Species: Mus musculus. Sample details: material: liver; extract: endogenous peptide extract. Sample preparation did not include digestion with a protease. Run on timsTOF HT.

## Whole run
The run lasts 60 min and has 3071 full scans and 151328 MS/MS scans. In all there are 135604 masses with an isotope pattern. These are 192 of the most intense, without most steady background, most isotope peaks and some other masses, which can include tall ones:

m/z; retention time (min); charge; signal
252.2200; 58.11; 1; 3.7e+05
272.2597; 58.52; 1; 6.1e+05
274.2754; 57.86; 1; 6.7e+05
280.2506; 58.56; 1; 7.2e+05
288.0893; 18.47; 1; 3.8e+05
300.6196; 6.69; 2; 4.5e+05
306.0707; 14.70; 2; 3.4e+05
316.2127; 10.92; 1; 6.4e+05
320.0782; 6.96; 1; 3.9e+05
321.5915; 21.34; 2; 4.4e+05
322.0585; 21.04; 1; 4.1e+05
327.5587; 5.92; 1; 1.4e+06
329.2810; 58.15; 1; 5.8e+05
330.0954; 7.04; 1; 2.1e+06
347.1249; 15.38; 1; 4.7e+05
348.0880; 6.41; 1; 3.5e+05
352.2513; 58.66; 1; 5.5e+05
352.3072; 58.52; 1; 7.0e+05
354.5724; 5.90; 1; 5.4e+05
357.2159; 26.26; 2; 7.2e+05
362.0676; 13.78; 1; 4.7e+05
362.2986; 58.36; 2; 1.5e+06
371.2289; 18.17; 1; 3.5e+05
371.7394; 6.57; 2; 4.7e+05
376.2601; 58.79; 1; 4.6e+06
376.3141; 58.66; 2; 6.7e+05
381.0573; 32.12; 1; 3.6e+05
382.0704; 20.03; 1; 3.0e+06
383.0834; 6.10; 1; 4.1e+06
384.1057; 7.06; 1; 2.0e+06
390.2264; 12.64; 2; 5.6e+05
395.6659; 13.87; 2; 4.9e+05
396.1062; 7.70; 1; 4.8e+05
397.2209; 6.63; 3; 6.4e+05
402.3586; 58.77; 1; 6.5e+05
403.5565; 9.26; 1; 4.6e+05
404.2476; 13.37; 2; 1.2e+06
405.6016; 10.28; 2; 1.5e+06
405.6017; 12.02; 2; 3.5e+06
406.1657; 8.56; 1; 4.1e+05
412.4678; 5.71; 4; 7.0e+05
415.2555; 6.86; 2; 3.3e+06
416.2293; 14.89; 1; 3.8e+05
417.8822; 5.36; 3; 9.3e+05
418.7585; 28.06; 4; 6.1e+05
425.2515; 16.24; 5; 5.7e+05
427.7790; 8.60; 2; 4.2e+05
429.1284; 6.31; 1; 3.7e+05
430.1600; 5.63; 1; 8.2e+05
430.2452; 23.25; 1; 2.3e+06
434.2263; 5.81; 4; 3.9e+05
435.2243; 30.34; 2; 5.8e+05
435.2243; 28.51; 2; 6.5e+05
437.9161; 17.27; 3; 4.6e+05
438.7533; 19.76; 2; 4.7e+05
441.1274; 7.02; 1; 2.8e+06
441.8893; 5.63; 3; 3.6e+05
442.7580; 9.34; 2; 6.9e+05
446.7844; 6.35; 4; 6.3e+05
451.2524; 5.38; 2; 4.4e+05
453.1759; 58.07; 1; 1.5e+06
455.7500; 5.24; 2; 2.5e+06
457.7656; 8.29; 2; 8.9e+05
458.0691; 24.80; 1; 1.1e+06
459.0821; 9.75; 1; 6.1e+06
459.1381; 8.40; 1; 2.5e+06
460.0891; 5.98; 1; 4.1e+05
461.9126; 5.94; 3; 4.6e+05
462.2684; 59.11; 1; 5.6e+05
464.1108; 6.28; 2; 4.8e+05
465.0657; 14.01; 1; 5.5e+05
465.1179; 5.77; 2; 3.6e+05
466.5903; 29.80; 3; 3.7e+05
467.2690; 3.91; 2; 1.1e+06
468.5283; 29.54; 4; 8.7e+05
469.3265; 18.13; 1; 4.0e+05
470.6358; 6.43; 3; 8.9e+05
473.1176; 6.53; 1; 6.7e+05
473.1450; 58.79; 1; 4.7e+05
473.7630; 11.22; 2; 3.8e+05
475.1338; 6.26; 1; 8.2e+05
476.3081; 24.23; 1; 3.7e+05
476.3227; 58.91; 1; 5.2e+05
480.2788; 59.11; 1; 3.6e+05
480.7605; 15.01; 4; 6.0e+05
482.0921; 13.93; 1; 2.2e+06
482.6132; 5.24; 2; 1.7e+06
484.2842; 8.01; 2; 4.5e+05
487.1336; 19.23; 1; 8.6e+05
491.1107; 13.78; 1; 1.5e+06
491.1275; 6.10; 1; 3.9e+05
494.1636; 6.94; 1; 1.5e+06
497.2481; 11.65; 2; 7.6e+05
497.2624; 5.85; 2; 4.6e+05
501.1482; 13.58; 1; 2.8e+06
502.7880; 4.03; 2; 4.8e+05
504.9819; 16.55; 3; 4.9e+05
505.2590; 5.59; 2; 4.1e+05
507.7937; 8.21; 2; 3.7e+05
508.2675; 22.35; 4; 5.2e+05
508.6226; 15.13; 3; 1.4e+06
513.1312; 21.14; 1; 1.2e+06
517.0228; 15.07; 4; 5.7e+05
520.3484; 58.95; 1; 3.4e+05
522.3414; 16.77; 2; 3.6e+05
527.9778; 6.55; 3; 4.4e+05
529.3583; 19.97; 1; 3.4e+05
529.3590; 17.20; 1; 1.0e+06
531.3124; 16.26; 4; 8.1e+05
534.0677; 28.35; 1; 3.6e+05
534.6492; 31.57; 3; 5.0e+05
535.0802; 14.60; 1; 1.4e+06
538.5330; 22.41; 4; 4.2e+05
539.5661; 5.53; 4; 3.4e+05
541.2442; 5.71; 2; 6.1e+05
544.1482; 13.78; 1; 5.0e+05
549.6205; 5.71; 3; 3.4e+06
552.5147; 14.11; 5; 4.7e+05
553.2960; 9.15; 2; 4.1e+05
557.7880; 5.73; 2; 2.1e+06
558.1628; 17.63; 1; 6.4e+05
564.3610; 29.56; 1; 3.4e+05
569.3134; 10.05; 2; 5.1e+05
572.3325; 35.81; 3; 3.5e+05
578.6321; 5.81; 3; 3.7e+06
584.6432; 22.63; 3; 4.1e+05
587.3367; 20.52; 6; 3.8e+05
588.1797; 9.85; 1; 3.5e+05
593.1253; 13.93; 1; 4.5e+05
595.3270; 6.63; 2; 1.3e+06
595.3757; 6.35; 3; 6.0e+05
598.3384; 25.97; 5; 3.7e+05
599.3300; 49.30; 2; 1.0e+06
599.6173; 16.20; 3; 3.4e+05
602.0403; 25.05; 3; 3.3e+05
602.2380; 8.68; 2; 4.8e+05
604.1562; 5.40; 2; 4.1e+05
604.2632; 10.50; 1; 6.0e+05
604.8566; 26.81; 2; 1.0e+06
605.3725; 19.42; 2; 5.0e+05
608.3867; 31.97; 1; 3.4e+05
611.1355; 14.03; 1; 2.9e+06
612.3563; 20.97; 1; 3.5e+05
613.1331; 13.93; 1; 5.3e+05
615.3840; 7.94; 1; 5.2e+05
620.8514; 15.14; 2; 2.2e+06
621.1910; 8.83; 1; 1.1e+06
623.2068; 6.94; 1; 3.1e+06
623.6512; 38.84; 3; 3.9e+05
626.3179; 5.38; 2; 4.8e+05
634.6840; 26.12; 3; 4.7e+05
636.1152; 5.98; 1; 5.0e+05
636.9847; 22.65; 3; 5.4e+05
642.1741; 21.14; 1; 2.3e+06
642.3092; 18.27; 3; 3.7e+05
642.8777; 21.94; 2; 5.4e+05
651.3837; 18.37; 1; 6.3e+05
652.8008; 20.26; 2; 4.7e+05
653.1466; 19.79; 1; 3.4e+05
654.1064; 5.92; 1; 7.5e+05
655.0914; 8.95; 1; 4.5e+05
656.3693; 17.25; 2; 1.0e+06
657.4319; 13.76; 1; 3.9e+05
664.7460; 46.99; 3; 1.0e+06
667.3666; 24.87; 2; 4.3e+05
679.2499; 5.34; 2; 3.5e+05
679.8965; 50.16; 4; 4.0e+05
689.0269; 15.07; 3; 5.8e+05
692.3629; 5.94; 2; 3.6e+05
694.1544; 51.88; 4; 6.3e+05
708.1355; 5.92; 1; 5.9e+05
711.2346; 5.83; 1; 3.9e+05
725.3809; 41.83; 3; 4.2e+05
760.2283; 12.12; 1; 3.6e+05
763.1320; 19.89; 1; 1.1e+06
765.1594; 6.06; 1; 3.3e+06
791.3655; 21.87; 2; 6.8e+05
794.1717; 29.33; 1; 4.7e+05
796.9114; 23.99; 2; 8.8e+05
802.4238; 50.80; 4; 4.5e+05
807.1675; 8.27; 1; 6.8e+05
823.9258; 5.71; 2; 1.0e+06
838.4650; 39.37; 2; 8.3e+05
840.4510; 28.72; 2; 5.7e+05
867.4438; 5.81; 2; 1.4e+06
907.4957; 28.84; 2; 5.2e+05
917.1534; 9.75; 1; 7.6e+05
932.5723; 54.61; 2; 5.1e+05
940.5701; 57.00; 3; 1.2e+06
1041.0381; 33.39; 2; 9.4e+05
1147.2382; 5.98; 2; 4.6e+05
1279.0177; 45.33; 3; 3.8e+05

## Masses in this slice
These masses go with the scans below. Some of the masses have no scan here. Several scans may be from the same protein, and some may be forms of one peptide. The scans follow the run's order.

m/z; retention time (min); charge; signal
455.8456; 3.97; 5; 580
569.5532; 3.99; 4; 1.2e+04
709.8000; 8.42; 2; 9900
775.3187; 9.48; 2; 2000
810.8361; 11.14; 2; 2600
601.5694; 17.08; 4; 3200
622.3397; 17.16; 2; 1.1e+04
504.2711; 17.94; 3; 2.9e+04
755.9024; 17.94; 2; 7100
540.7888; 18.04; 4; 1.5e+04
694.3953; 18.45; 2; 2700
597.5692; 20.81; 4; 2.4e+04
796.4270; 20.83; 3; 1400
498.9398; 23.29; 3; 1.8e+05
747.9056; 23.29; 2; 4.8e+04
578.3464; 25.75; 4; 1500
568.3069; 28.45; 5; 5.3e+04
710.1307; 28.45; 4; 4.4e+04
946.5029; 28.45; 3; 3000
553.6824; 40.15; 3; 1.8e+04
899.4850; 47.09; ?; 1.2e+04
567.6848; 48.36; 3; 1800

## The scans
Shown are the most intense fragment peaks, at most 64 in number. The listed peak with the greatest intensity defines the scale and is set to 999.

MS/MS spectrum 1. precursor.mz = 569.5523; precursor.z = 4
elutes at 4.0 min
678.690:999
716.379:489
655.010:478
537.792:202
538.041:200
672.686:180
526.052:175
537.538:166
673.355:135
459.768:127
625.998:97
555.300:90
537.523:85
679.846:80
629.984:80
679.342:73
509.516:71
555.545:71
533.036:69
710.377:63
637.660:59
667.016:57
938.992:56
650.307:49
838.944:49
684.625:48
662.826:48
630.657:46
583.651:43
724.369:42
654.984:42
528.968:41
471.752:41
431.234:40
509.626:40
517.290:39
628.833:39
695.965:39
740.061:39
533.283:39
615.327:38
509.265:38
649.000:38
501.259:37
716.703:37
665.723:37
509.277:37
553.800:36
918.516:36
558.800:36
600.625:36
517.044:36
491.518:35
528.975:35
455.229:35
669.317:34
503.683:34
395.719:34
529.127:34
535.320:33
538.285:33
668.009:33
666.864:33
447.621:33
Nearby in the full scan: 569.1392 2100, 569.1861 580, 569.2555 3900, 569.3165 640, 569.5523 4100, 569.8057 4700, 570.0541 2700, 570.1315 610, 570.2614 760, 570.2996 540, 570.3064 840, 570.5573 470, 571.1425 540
Candidates:
* GALASQATKDGKNDKKEEEKK (confidence 0.99)
Fragment matches:
- 533.283: y4
- 395.719: y6++
- 918.516: y7
- 459.768: y7++
- 666.864: y11++
- 724.369: y12++
- 838.944: y14++
- 625.998: y16+++
- 655.010: y17+++
- 678.690: y18+++
- 509.265: y18++++
- 716.379: y19+++
- 537.538: y19++++
- 740.061: y20+++
- 555.300: y20++++
- 679.342: b14++
- 710.377: b20+++
- 509.516: y18++++ M+1
- 537.792: y19++++ M+1
- 538.041: y19++++ M+2
- 679.846: b14++ M+1

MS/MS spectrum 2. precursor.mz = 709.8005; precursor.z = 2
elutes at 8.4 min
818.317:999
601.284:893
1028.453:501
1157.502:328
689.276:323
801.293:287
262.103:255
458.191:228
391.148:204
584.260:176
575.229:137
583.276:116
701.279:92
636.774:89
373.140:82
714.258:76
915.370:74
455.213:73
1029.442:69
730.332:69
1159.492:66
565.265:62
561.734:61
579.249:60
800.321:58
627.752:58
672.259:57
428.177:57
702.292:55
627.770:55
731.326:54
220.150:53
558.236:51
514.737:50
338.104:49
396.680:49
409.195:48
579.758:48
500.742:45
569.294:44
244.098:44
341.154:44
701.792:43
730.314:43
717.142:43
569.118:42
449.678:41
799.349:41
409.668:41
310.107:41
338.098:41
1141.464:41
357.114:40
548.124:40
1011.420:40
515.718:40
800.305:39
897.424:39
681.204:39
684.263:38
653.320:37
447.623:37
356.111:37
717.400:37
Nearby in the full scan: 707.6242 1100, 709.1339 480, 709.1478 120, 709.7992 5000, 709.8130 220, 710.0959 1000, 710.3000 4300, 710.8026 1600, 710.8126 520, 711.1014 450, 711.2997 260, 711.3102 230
Candidates:
* DDKSENEPIENE (confidence 0.99)
Fragment matches:
- 262.103: y2
- 391.148: y3
- 601.284: y5
- 730.332: y6
- 575.229: b5
- 689.276: b6
- 818.317: b7
- 409.668: b7++
- 915.370: b8
- 458.191: b8++
- 1028.453: b9
- 514.737: b9++
- 1157.502: b10
- 579.249: b10++
- 373.140: y3-H2O
- 583.276: y5-H2O
- 584.260: y5-NH3
- 428.177: b4-H2O
- 672.259: b6-NH3
- 800.305: b7-H2O
- 801.293: b7-NH3
- 449.678: b8-NH3++
- 1011.420: b9-NH3
- 627.752: b11-NH3++
- 701.279: precursor-NH3++

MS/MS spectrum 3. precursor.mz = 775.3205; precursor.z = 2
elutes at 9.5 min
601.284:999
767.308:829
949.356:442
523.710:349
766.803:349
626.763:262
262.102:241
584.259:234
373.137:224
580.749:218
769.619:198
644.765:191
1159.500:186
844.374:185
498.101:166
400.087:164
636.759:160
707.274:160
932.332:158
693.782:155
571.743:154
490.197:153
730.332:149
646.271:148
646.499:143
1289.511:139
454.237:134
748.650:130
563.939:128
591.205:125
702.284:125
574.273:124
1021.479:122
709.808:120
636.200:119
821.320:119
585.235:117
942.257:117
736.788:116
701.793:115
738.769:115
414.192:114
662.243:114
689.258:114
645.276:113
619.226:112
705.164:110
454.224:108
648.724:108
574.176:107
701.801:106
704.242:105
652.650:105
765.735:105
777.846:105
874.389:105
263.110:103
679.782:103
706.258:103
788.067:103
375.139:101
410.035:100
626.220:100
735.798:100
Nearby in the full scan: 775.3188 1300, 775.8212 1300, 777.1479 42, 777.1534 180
Relative to scan 2, the neutral mass is about 131.04 Da heavier. The peaks in common include that scan's y2, y5 and y6. Shifted by that mass, divided by the ion's charge: that scan's b5 to 706.258 (b6 here), b7 to 949.356 (b8 here), b8++ to 523.710 (b9++ here), b9 to 1159.500 (b10 here), b10++ to 644.765 (b11++ here).
Candidates:
* MDDKSENEPIENE (confidence 0.99)
Fragment matches:
- 262.102: y2
- 601.284: y5
- 730.332: y6
- 844.374: y7
- 709.808: y12++
- 490.197: b4
- 706.258: b6
- 949.356: b8
- 523.710: b9++
- 1159.500: b10
- 644.765: b11++
- 701.793: b12++
- 373.137: y3-H2O
- 584.259: y5-NH3
- 932.332: b8-NH3
- 571.743: b10-NH3++
- 766.803: precursor-NH3++

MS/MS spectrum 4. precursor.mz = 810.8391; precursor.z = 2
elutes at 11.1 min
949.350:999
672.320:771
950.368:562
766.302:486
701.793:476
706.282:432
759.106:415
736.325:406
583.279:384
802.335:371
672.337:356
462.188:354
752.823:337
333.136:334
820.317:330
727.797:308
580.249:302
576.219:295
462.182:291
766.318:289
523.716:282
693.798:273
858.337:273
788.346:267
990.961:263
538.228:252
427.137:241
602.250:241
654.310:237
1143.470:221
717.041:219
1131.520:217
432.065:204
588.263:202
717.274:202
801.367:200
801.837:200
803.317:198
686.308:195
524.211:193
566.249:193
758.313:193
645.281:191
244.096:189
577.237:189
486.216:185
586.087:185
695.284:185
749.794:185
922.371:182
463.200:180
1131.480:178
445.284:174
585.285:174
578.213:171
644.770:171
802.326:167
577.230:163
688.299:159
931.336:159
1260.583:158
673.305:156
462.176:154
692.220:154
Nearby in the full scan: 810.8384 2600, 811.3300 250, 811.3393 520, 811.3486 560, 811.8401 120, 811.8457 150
Relative to scan 3, this peptide measures about 71.04 Da heavier. The peaks in common include scan 3's b8, b9++, b11++ and b12++. Shifted by that mass: that scan's y2 to 333.136 (y3 here), y5 to 672.320 (y6 here), y6 to 801.367 (y7 here).
Candidates:
* MDDKSENEPIENEA (confidence 0.99)
Fragment matches:
- 333.136: y3
- 462.182: y4
- 672.320: y6
- 801.367: y7
- 1131.480: y10
- 577.230: b5
- 706.282: b6
- 820.317: b7
- 949.350: b8
- 523.716: b9++
- 580.249: b10++
- 644.770: b11++
- 701.793: b12++
- 766.318: b13++
- 654.310: y6-H2O
- 736.325: y13-H2O++
- 931.336: b8-H2O
- 801.837: precursor-H2O++
- 802.326: precursor-NH3++
- 486.216: IENE internal
- 802.335: precursor-H2O++ M+1

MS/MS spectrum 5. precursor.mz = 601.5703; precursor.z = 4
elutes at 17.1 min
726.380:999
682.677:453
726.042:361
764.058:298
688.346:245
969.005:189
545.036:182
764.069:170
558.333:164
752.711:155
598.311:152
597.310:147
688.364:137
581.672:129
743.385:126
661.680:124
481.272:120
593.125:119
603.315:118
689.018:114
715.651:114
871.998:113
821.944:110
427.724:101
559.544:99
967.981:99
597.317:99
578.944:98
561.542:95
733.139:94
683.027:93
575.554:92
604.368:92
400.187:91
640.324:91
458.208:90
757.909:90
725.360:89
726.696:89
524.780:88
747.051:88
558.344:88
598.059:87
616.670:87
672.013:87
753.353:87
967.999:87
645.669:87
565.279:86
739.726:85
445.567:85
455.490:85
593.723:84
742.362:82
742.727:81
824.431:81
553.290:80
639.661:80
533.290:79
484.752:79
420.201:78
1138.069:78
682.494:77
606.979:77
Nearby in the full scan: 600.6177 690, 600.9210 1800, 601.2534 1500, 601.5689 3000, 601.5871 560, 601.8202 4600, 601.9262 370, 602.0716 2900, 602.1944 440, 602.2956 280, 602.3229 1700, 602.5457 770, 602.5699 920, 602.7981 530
Candidates:
* LNLQEYQSKKLM[Oxidation]SEHGVRVQ (confidence 0.90)
Fragment matches:
- 558.333: y5
- 824.431: y7
- 757.909: y13++
- 821.944: y14++
- 967.999: y16++
- 645.669: y16+++
- 688.346: y17+++
- 726.042: y18+++
- 764.058: y19+++
- 598.311: b5
- 743.385: b6-H2O
- 597.310: precursor-NH3++++

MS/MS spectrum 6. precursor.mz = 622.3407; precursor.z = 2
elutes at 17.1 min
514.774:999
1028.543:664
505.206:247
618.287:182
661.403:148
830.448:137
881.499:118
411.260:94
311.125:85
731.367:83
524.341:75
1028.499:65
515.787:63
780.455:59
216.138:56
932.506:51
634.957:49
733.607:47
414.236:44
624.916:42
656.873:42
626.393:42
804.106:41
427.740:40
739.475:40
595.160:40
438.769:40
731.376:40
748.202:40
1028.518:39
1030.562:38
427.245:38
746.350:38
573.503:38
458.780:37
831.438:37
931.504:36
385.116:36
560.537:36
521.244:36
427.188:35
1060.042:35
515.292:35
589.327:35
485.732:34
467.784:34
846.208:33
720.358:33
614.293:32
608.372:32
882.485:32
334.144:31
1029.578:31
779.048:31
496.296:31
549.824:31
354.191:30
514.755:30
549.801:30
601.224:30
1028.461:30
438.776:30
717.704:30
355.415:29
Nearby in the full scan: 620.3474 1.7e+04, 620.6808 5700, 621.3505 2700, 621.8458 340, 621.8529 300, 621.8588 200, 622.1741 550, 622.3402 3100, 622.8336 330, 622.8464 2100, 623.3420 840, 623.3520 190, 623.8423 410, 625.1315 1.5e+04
Candidates:
* SKPTVILHGYE (confidence 0.90)
Fragment matches:
- 311.125: y2
- 505.206: y4
- 618.287: y5
- 731.376: y6
- 830.448: y7
- 931.504: y8
- 1028.543: y9
- 514.774: y9++
- 216.138: b2
- 414.236: b4
- 626.393: b6
- 739.475: b7
- 438.769: b8++
- 608.372: b6-H2O
- 411.260: PTVI internal
- 661.403: PTVILH internal

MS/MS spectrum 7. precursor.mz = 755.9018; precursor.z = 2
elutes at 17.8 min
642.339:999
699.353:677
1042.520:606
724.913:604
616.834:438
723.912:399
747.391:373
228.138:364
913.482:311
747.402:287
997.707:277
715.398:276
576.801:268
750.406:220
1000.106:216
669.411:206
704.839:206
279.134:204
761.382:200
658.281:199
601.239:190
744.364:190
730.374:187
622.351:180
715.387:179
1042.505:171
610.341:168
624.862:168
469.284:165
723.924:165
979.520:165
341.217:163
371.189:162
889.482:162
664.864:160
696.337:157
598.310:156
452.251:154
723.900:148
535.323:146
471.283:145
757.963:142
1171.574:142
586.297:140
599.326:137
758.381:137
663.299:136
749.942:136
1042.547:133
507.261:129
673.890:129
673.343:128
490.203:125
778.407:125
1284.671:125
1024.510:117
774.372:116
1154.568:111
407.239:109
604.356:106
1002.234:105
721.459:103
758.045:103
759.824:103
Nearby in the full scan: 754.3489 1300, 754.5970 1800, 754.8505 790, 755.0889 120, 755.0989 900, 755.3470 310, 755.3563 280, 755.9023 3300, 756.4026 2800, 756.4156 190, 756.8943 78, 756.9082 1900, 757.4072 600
Candidates:
* LNLQEYQSKKLM[Oxidation] (confidence 0.99)
Fragment matches:
- 279.134: y2
- 407.239: y3
- 535.323: y4
- 622.351: y5
- 750.406: y6
- 913.482: y7
- 1042.520: y8
- 642.339: y10++
- 699.353: y11++
- 228.138: b2
- 341.217: b3
- 469.284: b4
- 598.310: b5
- 761.382: b6
- 616.834: b10++
- 604.356: y5-H2O
- 1024.510: y8-H2O
- 452.251: b4-NH3
- 744.364: b6-NH3
- 664.864: b11-NH3++
- 723.900: precursor-CH4SO++
- 747.391: precursor-NH3++
- 371.189: LQE internal

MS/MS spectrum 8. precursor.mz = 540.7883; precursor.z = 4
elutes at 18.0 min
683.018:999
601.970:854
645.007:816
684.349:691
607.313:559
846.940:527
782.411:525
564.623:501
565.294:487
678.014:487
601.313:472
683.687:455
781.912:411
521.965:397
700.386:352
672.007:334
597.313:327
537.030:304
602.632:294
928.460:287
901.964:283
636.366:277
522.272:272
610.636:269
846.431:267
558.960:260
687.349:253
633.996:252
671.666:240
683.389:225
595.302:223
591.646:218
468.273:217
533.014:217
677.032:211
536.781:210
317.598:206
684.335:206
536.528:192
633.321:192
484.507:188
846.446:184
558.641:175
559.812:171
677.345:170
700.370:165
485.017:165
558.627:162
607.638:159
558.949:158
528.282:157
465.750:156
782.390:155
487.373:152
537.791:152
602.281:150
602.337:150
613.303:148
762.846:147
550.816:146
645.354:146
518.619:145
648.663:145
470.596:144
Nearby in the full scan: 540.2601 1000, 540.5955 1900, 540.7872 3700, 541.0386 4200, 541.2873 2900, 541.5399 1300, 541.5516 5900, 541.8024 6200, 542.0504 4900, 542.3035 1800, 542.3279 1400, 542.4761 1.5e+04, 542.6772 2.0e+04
Compared with scan 5, the neutral mass is about 243.13 Da lighter. Moved by the same mass, divided by the ion's charge: scan 5's y14++ to 700.370 (y12++ here), y16++ to 846.431 (y14++ here), y16+++ to 564.623 (y14+++ here), y17+++ to 607.313 (y15+++ here), y18+++ to 645.007 (y16+++ here).
Candidates:
* LNLQEYQSKKLMSEHGVR (confidence 0.99)
Fragment matches:
- 468.273: y4
- 597.313: y5
- 684.349: y6
- 928.460: y8
- 700.370: y12++
- 781.912: y13++
- 846.431: y14++
- 564.623: y14+++
- 607.313: y15+++
- 645.007: y16+++
- 683.018: y17+++
- 782.411: b13++
- 846.940: b14++
- 610.636: b15+++
- 901.964: y15-NH3++
- 536.528: precursor-NH3++++
- 536.781: precursor-NH3++++ M+1
- 537.030: precursor-NH3++++ M+2

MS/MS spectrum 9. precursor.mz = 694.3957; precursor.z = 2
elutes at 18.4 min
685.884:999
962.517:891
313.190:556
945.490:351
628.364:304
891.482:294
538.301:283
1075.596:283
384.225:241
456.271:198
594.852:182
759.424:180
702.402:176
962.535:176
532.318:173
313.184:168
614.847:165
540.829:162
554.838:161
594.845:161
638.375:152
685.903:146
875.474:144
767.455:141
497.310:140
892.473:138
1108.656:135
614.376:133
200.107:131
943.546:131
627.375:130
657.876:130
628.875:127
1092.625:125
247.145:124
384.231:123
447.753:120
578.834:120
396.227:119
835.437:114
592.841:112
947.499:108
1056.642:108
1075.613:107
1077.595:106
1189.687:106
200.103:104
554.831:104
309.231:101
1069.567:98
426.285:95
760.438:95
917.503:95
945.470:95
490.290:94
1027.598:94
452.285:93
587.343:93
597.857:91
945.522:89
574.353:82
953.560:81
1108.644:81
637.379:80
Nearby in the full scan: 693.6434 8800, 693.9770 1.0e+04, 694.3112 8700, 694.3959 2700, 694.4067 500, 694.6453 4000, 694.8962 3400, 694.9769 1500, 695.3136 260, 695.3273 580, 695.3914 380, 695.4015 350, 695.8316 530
Candidates:
* AQILAGGRGKGVFN (confidence 0.99)
Fragment matches:
- 891.482: y9
- 962.517: y10
- 1075.596: y11
- 538.301: y11++
- 594.845: y12++
- 200.103: b2
- 313.184: b3
- 497.310: b5
- 767.455: b8
- 384.231: b8++
- 1108.656: b12
- 554.831: b12++
- 628.364: b13++
- 945.490: y10-NH3
- 685.884: precursor-NH3++
- 247.145: VF internal

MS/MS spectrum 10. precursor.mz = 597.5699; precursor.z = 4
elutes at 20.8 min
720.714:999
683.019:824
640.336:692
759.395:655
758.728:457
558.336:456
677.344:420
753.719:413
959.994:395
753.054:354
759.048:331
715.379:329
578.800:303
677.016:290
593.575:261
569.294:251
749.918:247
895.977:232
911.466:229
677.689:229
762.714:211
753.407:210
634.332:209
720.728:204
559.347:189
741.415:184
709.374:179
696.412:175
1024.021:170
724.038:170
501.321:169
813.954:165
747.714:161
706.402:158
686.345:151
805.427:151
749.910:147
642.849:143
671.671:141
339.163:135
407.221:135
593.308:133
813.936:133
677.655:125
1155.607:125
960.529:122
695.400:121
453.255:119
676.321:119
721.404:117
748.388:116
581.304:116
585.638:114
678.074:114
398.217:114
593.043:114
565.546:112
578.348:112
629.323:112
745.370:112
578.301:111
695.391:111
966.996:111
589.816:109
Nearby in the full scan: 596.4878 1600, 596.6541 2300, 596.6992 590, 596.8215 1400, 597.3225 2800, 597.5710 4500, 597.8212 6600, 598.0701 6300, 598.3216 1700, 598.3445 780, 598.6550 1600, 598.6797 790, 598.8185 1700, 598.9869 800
Relative to scan 5, the neutral mass is about 16.00 Da lighter. Recurring here: scan 5's y5. Shifted by that mass, divided by the ion's charge: scan 5's y13++ to 749.910, y14++ to 813.936, y16++ to 959.994, y16+++ to 640.336, y17+++ to 683.019.
Candidates:
* LNLQEYQSKKLMSEHGVRVQ (confidence 0.99)
Fragment matches:
- 501.321: y4
- 558.336: y5
- 695.391: y6
- 911.466: y8
- 1155.607: y10
- 578.301: y10++
- 706.402: y12++
- 749.910: y13++
- 813.936: y14++
- 959.994: y16++
- 640.336: y16+++
- 1024.021: y17++
- 683.019: y17+++
- 720.714: y18+++
- 758.728: y19+++
- 569.294: y10-H2O++
- 805.427: y14-NH3++
- 581.304: b5-NH3
- 593.308: precursor-NH3++++

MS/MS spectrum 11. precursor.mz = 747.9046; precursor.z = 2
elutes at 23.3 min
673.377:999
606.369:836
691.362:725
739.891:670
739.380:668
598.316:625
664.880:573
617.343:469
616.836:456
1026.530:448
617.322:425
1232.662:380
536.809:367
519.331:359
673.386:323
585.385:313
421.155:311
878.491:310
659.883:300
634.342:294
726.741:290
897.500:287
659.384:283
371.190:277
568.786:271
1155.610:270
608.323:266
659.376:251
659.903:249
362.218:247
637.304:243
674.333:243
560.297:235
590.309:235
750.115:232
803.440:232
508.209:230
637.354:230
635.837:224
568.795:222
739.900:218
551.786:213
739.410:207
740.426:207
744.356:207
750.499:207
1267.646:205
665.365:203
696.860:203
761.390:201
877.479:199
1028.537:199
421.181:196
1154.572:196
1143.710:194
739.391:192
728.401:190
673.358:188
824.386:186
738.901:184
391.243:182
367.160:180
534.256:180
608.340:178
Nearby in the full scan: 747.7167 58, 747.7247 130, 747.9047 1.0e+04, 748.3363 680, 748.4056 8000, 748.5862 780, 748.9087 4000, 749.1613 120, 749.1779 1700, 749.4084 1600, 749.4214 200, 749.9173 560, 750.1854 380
Relative to scan 7, the neutral mass is about 15.99 Da lighter. The peaks in common include that scan's b5, b6 and b10++. Moved by the same mass: that scan's y3 to 391.243, y4 to 519.331, y5 to 606.369, y7 to 897.500, y8 to 1026.530.
Candidates:
* LNLQEYQSKKLM (confidence 0.99)
Fragment matches:
- 391.243: y3
- 519.331: y4
- 606.369: y5
- 897.500: y7
- 1026.530: y8
- 1154.572: y9
- 1267.646: y10
- 634.342: y10++
- 691.362: y11++
- 598.316: b5
- 761.390: b6
- 1232.662: b10
- 616.836: b10++
- 673.377: b11++
- 568.795: y9-H2O++
- 744.356: b6-NH3
- 608.323: b10-NH3++
- 738.901: precursor-H2O++
- 739.391: precursor-NH3++
- 534.256: LQEY internal
- 617.343: b10++ M+1

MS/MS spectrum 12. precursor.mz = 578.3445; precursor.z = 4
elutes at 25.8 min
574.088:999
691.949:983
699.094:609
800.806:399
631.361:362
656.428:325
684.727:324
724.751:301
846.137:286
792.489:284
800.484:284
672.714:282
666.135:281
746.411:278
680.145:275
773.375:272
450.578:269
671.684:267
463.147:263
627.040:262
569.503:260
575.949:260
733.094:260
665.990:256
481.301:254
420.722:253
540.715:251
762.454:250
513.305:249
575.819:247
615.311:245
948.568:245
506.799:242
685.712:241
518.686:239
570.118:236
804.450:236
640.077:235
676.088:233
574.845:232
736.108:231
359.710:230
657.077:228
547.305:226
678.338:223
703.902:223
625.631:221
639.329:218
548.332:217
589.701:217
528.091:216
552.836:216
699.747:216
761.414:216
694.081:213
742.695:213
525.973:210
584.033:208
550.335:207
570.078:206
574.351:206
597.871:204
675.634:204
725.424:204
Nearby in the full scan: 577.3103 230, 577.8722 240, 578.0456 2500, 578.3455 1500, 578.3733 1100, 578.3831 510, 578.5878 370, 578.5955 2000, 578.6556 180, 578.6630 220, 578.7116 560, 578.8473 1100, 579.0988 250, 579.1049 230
Candidates:
* NTAKEALEAAKRLNAKEIVLK (confidence 0.90)
Fragment matches:
- 656.428: y11++
- 691.949: y12++
- 589.701: y16+++
- 948.568: y17++
- 699.094: y19+++
- 615.311: b6
- 574.088: precursor-NH3++++

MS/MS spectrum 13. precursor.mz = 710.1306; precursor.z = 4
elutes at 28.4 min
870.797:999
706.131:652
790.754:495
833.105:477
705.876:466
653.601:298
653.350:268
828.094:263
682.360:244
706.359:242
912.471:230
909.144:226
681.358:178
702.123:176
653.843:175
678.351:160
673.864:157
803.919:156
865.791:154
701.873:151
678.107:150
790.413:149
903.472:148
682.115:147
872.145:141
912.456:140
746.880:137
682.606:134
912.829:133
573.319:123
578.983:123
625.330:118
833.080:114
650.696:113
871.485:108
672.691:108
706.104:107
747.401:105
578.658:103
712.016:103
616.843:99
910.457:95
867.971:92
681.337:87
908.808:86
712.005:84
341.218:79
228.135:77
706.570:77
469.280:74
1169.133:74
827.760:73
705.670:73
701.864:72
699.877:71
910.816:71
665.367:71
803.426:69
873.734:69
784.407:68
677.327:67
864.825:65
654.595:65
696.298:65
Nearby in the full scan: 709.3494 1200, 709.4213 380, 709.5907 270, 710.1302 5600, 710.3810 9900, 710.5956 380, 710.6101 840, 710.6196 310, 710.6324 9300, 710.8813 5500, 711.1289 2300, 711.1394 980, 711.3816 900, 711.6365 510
Relative to scan 10, the neutral mass is about 450.24 Da heavier. Moved by the same mass, divided by the ion's charge: that scan's y10++ to 803.426 (y13++ here), y17+++ to 833.105 (y20+++ here), y18+++ to 870.797 (y21+++ here), y19+++ to 908.808 (y22+++ here).
Candidates:
* LNLQEYQSKKLMSEHGVRVQRFF (confidence 0.99)
Fragment matches:
- 573.319: y9++
- 681.358: y11++
- 746.880: y12++
- 803.426: y13++
- 578.658: y14+++
- 747.401: y18+++
- 833.105: y20+++
- 870.797: y21+++
- 653.350: y21++++
- 908.808: y22+++
- 228.135: b2
- 341.218: b3
- 469.280: b4
- 616.843: b10++
- 790.413: b20+++
- 705.876: precursor-NH3++++
- 653.601: y21++++ M+1
- 706.131: precursor-NH3++++ M+1
- 909.144: y22+++ M+1

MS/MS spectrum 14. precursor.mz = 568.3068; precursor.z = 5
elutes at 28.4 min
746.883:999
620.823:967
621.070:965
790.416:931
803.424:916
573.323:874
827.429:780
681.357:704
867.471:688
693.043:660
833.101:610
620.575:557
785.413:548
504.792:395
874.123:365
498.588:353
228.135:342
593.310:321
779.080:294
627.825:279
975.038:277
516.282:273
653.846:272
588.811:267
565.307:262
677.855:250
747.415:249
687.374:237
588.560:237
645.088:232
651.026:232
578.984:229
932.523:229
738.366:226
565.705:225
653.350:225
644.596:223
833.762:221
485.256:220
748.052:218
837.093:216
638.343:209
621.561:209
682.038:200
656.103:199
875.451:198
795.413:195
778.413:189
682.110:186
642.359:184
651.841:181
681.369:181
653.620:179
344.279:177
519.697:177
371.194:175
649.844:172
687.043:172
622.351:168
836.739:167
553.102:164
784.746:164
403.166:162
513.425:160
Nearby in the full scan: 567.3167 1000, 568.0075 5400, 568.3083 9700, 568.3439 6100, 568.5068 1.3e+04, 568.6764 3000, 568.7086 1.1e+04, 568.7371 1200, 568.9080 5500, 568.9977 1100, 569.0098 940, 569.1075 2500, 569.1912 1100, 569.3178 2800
Same neutral mass as scan 13, in a different charge state and at about the same time. Recurring here: scan 13's b2, b20+++, y9++, y11++, y12++, y13++ and y20+++.
Candidates:
* LNLQEYQSKKLMSEHGVRVQRFF (confidence 0.99)
Fragment matches:
- 504.792: y8++
- 573.323: y9++
- 681.357: y11++
- 746.883: y12++
- 803.424: y13++
- 867.471: y14++
- 975.038: y16++
- 693.043: y17+++
- 833.101: y20+++
- 228.135: b2
- 790.416: b20+++
- 738.366: y12-NH3++
- 371.194: LQE internal

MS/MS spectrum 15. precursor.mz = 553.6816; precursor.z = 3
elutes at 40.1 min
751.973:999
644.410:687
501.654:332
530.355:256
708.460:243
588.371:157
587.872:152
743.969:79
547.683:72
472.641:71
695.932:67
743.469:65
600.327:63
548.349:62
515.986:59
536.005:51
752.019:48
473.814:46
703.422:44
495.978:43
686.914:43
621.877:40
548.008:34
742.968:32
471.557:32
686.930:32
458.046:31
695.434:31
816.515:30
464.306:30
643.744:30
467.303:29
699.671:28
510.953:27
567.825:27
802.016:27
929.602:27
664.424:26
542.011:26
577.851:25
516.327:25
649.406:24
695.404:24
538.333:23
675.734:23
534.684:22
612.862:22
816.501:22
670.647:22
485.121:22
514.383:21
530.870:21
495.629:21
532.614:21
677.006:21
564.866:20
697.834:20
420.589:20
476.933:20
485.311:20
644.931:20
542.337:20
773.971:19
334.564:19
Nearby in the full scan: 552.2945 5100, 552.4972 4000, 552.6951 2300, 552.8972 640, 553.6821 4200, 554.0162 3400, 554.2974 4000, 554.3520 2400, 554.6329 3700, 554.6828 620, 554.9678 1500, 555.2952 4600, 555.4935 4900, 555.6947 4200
Candidates:
* GVSKLDILYRRLLL (confidence 0.90)
Fragment matches:
- 473.814: y7++
- 530.355: y8++
- 587.872: y9++
- 644.410: y10++
- 708.460: y11++
- 472.641: y11+++
- 751.973: y12++
- 501.654: y12+++
- 485.311: b5
- 816.515: y6-NH3
- 929.602: y7-NH3
- 742.968: y12-H2O++
- 743.469: y12-NH3++
- 467.303: b5-H2O
- 695.404: b7-H2O
- 547.683: precursor-H2O+++
- 548.008: precursor-NH3+++
- 588.371: y9++ M+1
- 743.969: y12-NH3++ M+1

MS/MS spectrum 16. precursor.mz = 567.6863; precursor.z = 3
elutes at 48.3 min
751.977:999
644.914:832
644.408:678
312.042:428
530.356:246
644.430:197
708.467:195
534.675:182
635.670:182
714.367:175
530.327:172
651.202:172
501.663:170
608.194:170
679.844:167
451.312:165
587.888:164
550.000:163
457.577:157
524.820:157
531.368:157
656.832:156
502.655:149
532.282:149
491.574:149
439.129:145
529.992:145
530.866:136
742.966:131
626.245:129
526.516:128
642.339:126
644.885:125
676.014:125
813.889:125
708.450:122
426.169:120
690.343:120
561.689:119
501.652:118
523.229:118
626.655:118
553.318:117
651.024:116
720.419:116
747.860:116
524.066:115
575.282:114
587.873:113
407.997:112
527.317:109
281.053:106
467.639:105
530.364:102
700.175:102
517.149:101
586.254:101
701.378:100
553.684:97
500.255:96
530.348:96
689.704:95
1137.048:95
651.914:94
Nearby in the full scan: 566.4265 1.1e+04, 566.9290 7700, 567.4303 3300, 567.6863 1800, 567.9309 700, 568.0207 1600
Against scan 15, this peptide measures about 42.01 Da heavier. Recurring here: scan 15's y8++, y9++, y10++, y11++, y12++ and y12+++. Moved by the same mass: that scan's b5 to 527.317.
Candidates:
* [Acetyl]-GVSKLDILYRRLLL (confidence 0.90)
Fragment matches:
- 530.356: y8++
- 587.873: y9++
- 644.408: y10++
- 708.450: y11++
- 751.977: y12++
- 501.652: y12+++
- 534.675: y13+++
- 527.317: b5
- 642.339: b6
- 742.966: y12-H2O++
- 720.419: b12-NH3++
- 561.689: precursor-H2O+++
- 644.914: y10++ M+1

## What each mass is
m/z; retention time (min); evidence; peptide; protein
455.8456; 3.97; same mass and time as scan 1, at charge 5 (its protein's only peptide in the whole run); GALASQATKDGKNDKKEEEKK; Psmd4 (rests on one peptide)
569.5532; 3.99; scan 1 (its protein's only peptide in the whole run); GALASQATKDGKNDKKEEEKK; Psmd4 (rests on one peptide)
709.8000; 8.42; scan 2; DDKSENEPIENE; Suclg2
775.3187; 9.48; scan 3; MDDKSENEPIENE; Suclg2
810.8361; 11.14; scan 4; MDDKSENEPIENEA; Suclg2
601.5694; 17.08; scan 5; LNLQEYQSKKLM[Oxidation]SEHGVRVQ; Suclg2
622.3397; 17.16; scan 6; SKPTVILHGYE; -
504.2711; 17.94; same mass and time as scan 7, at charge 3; LNLQEYQSKKLM[Oxidation]; Suclg2
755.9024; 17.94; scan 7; LNLQEYQSKKLM[Oxidation]; Suclg2
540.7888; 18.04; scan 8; LNLQEYQSKKLMSEHGVR; Suclg2
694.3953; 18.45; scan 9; AQILAGGRGKGVFN; Suclg2
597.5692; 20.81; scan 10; LNLQEYQSKKLMSEHGVRVQ; Suclg2
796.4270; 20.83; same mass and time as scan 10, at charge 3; LNLQEYQSKKLMSEHGVRVQ; Suclg2
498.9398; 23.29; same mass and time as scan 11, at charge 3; LNLQEYQSKKLM; Suclg2
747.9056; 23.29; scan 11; LNLQEYQSKKLM; Suclg2
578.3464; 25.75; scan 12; NTAKEALEAAKRLNAKEIVLK; Suclg2
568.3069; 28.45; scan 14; LNLQEYQSKKLMSEHGVRVQRFF; Suclg2
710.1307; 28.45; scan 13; LNLQEYQSKKLMSEHGVRVQRFF; Suclg2
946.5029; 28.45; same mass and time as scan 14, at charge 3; LNLQEYQSKKLMSEHGVRVQRFF; Suclg2
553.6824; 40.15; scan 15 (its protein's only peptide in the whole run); GVSKLDILYRRLLL; Abhd18 (rests on one peptide)
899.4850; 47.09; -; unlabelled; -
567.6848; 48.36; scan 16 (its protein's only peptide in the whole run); [Acetyl]-GVSKLDILYRRLLL; Abhd18 (rests on one peptide)

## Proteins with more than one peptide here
- Scans 2, 3, 4, 5, 7, 8, 9, 10, 11, 12, 13 and 14: 9 peptides of Succinate--CoA ligase [GDP-forming] subunit beta, mitochondrial (Suclg2, Q9Z2I8). These scans cover residues 39-61, 64-98 and 277-290 of its 433 residues.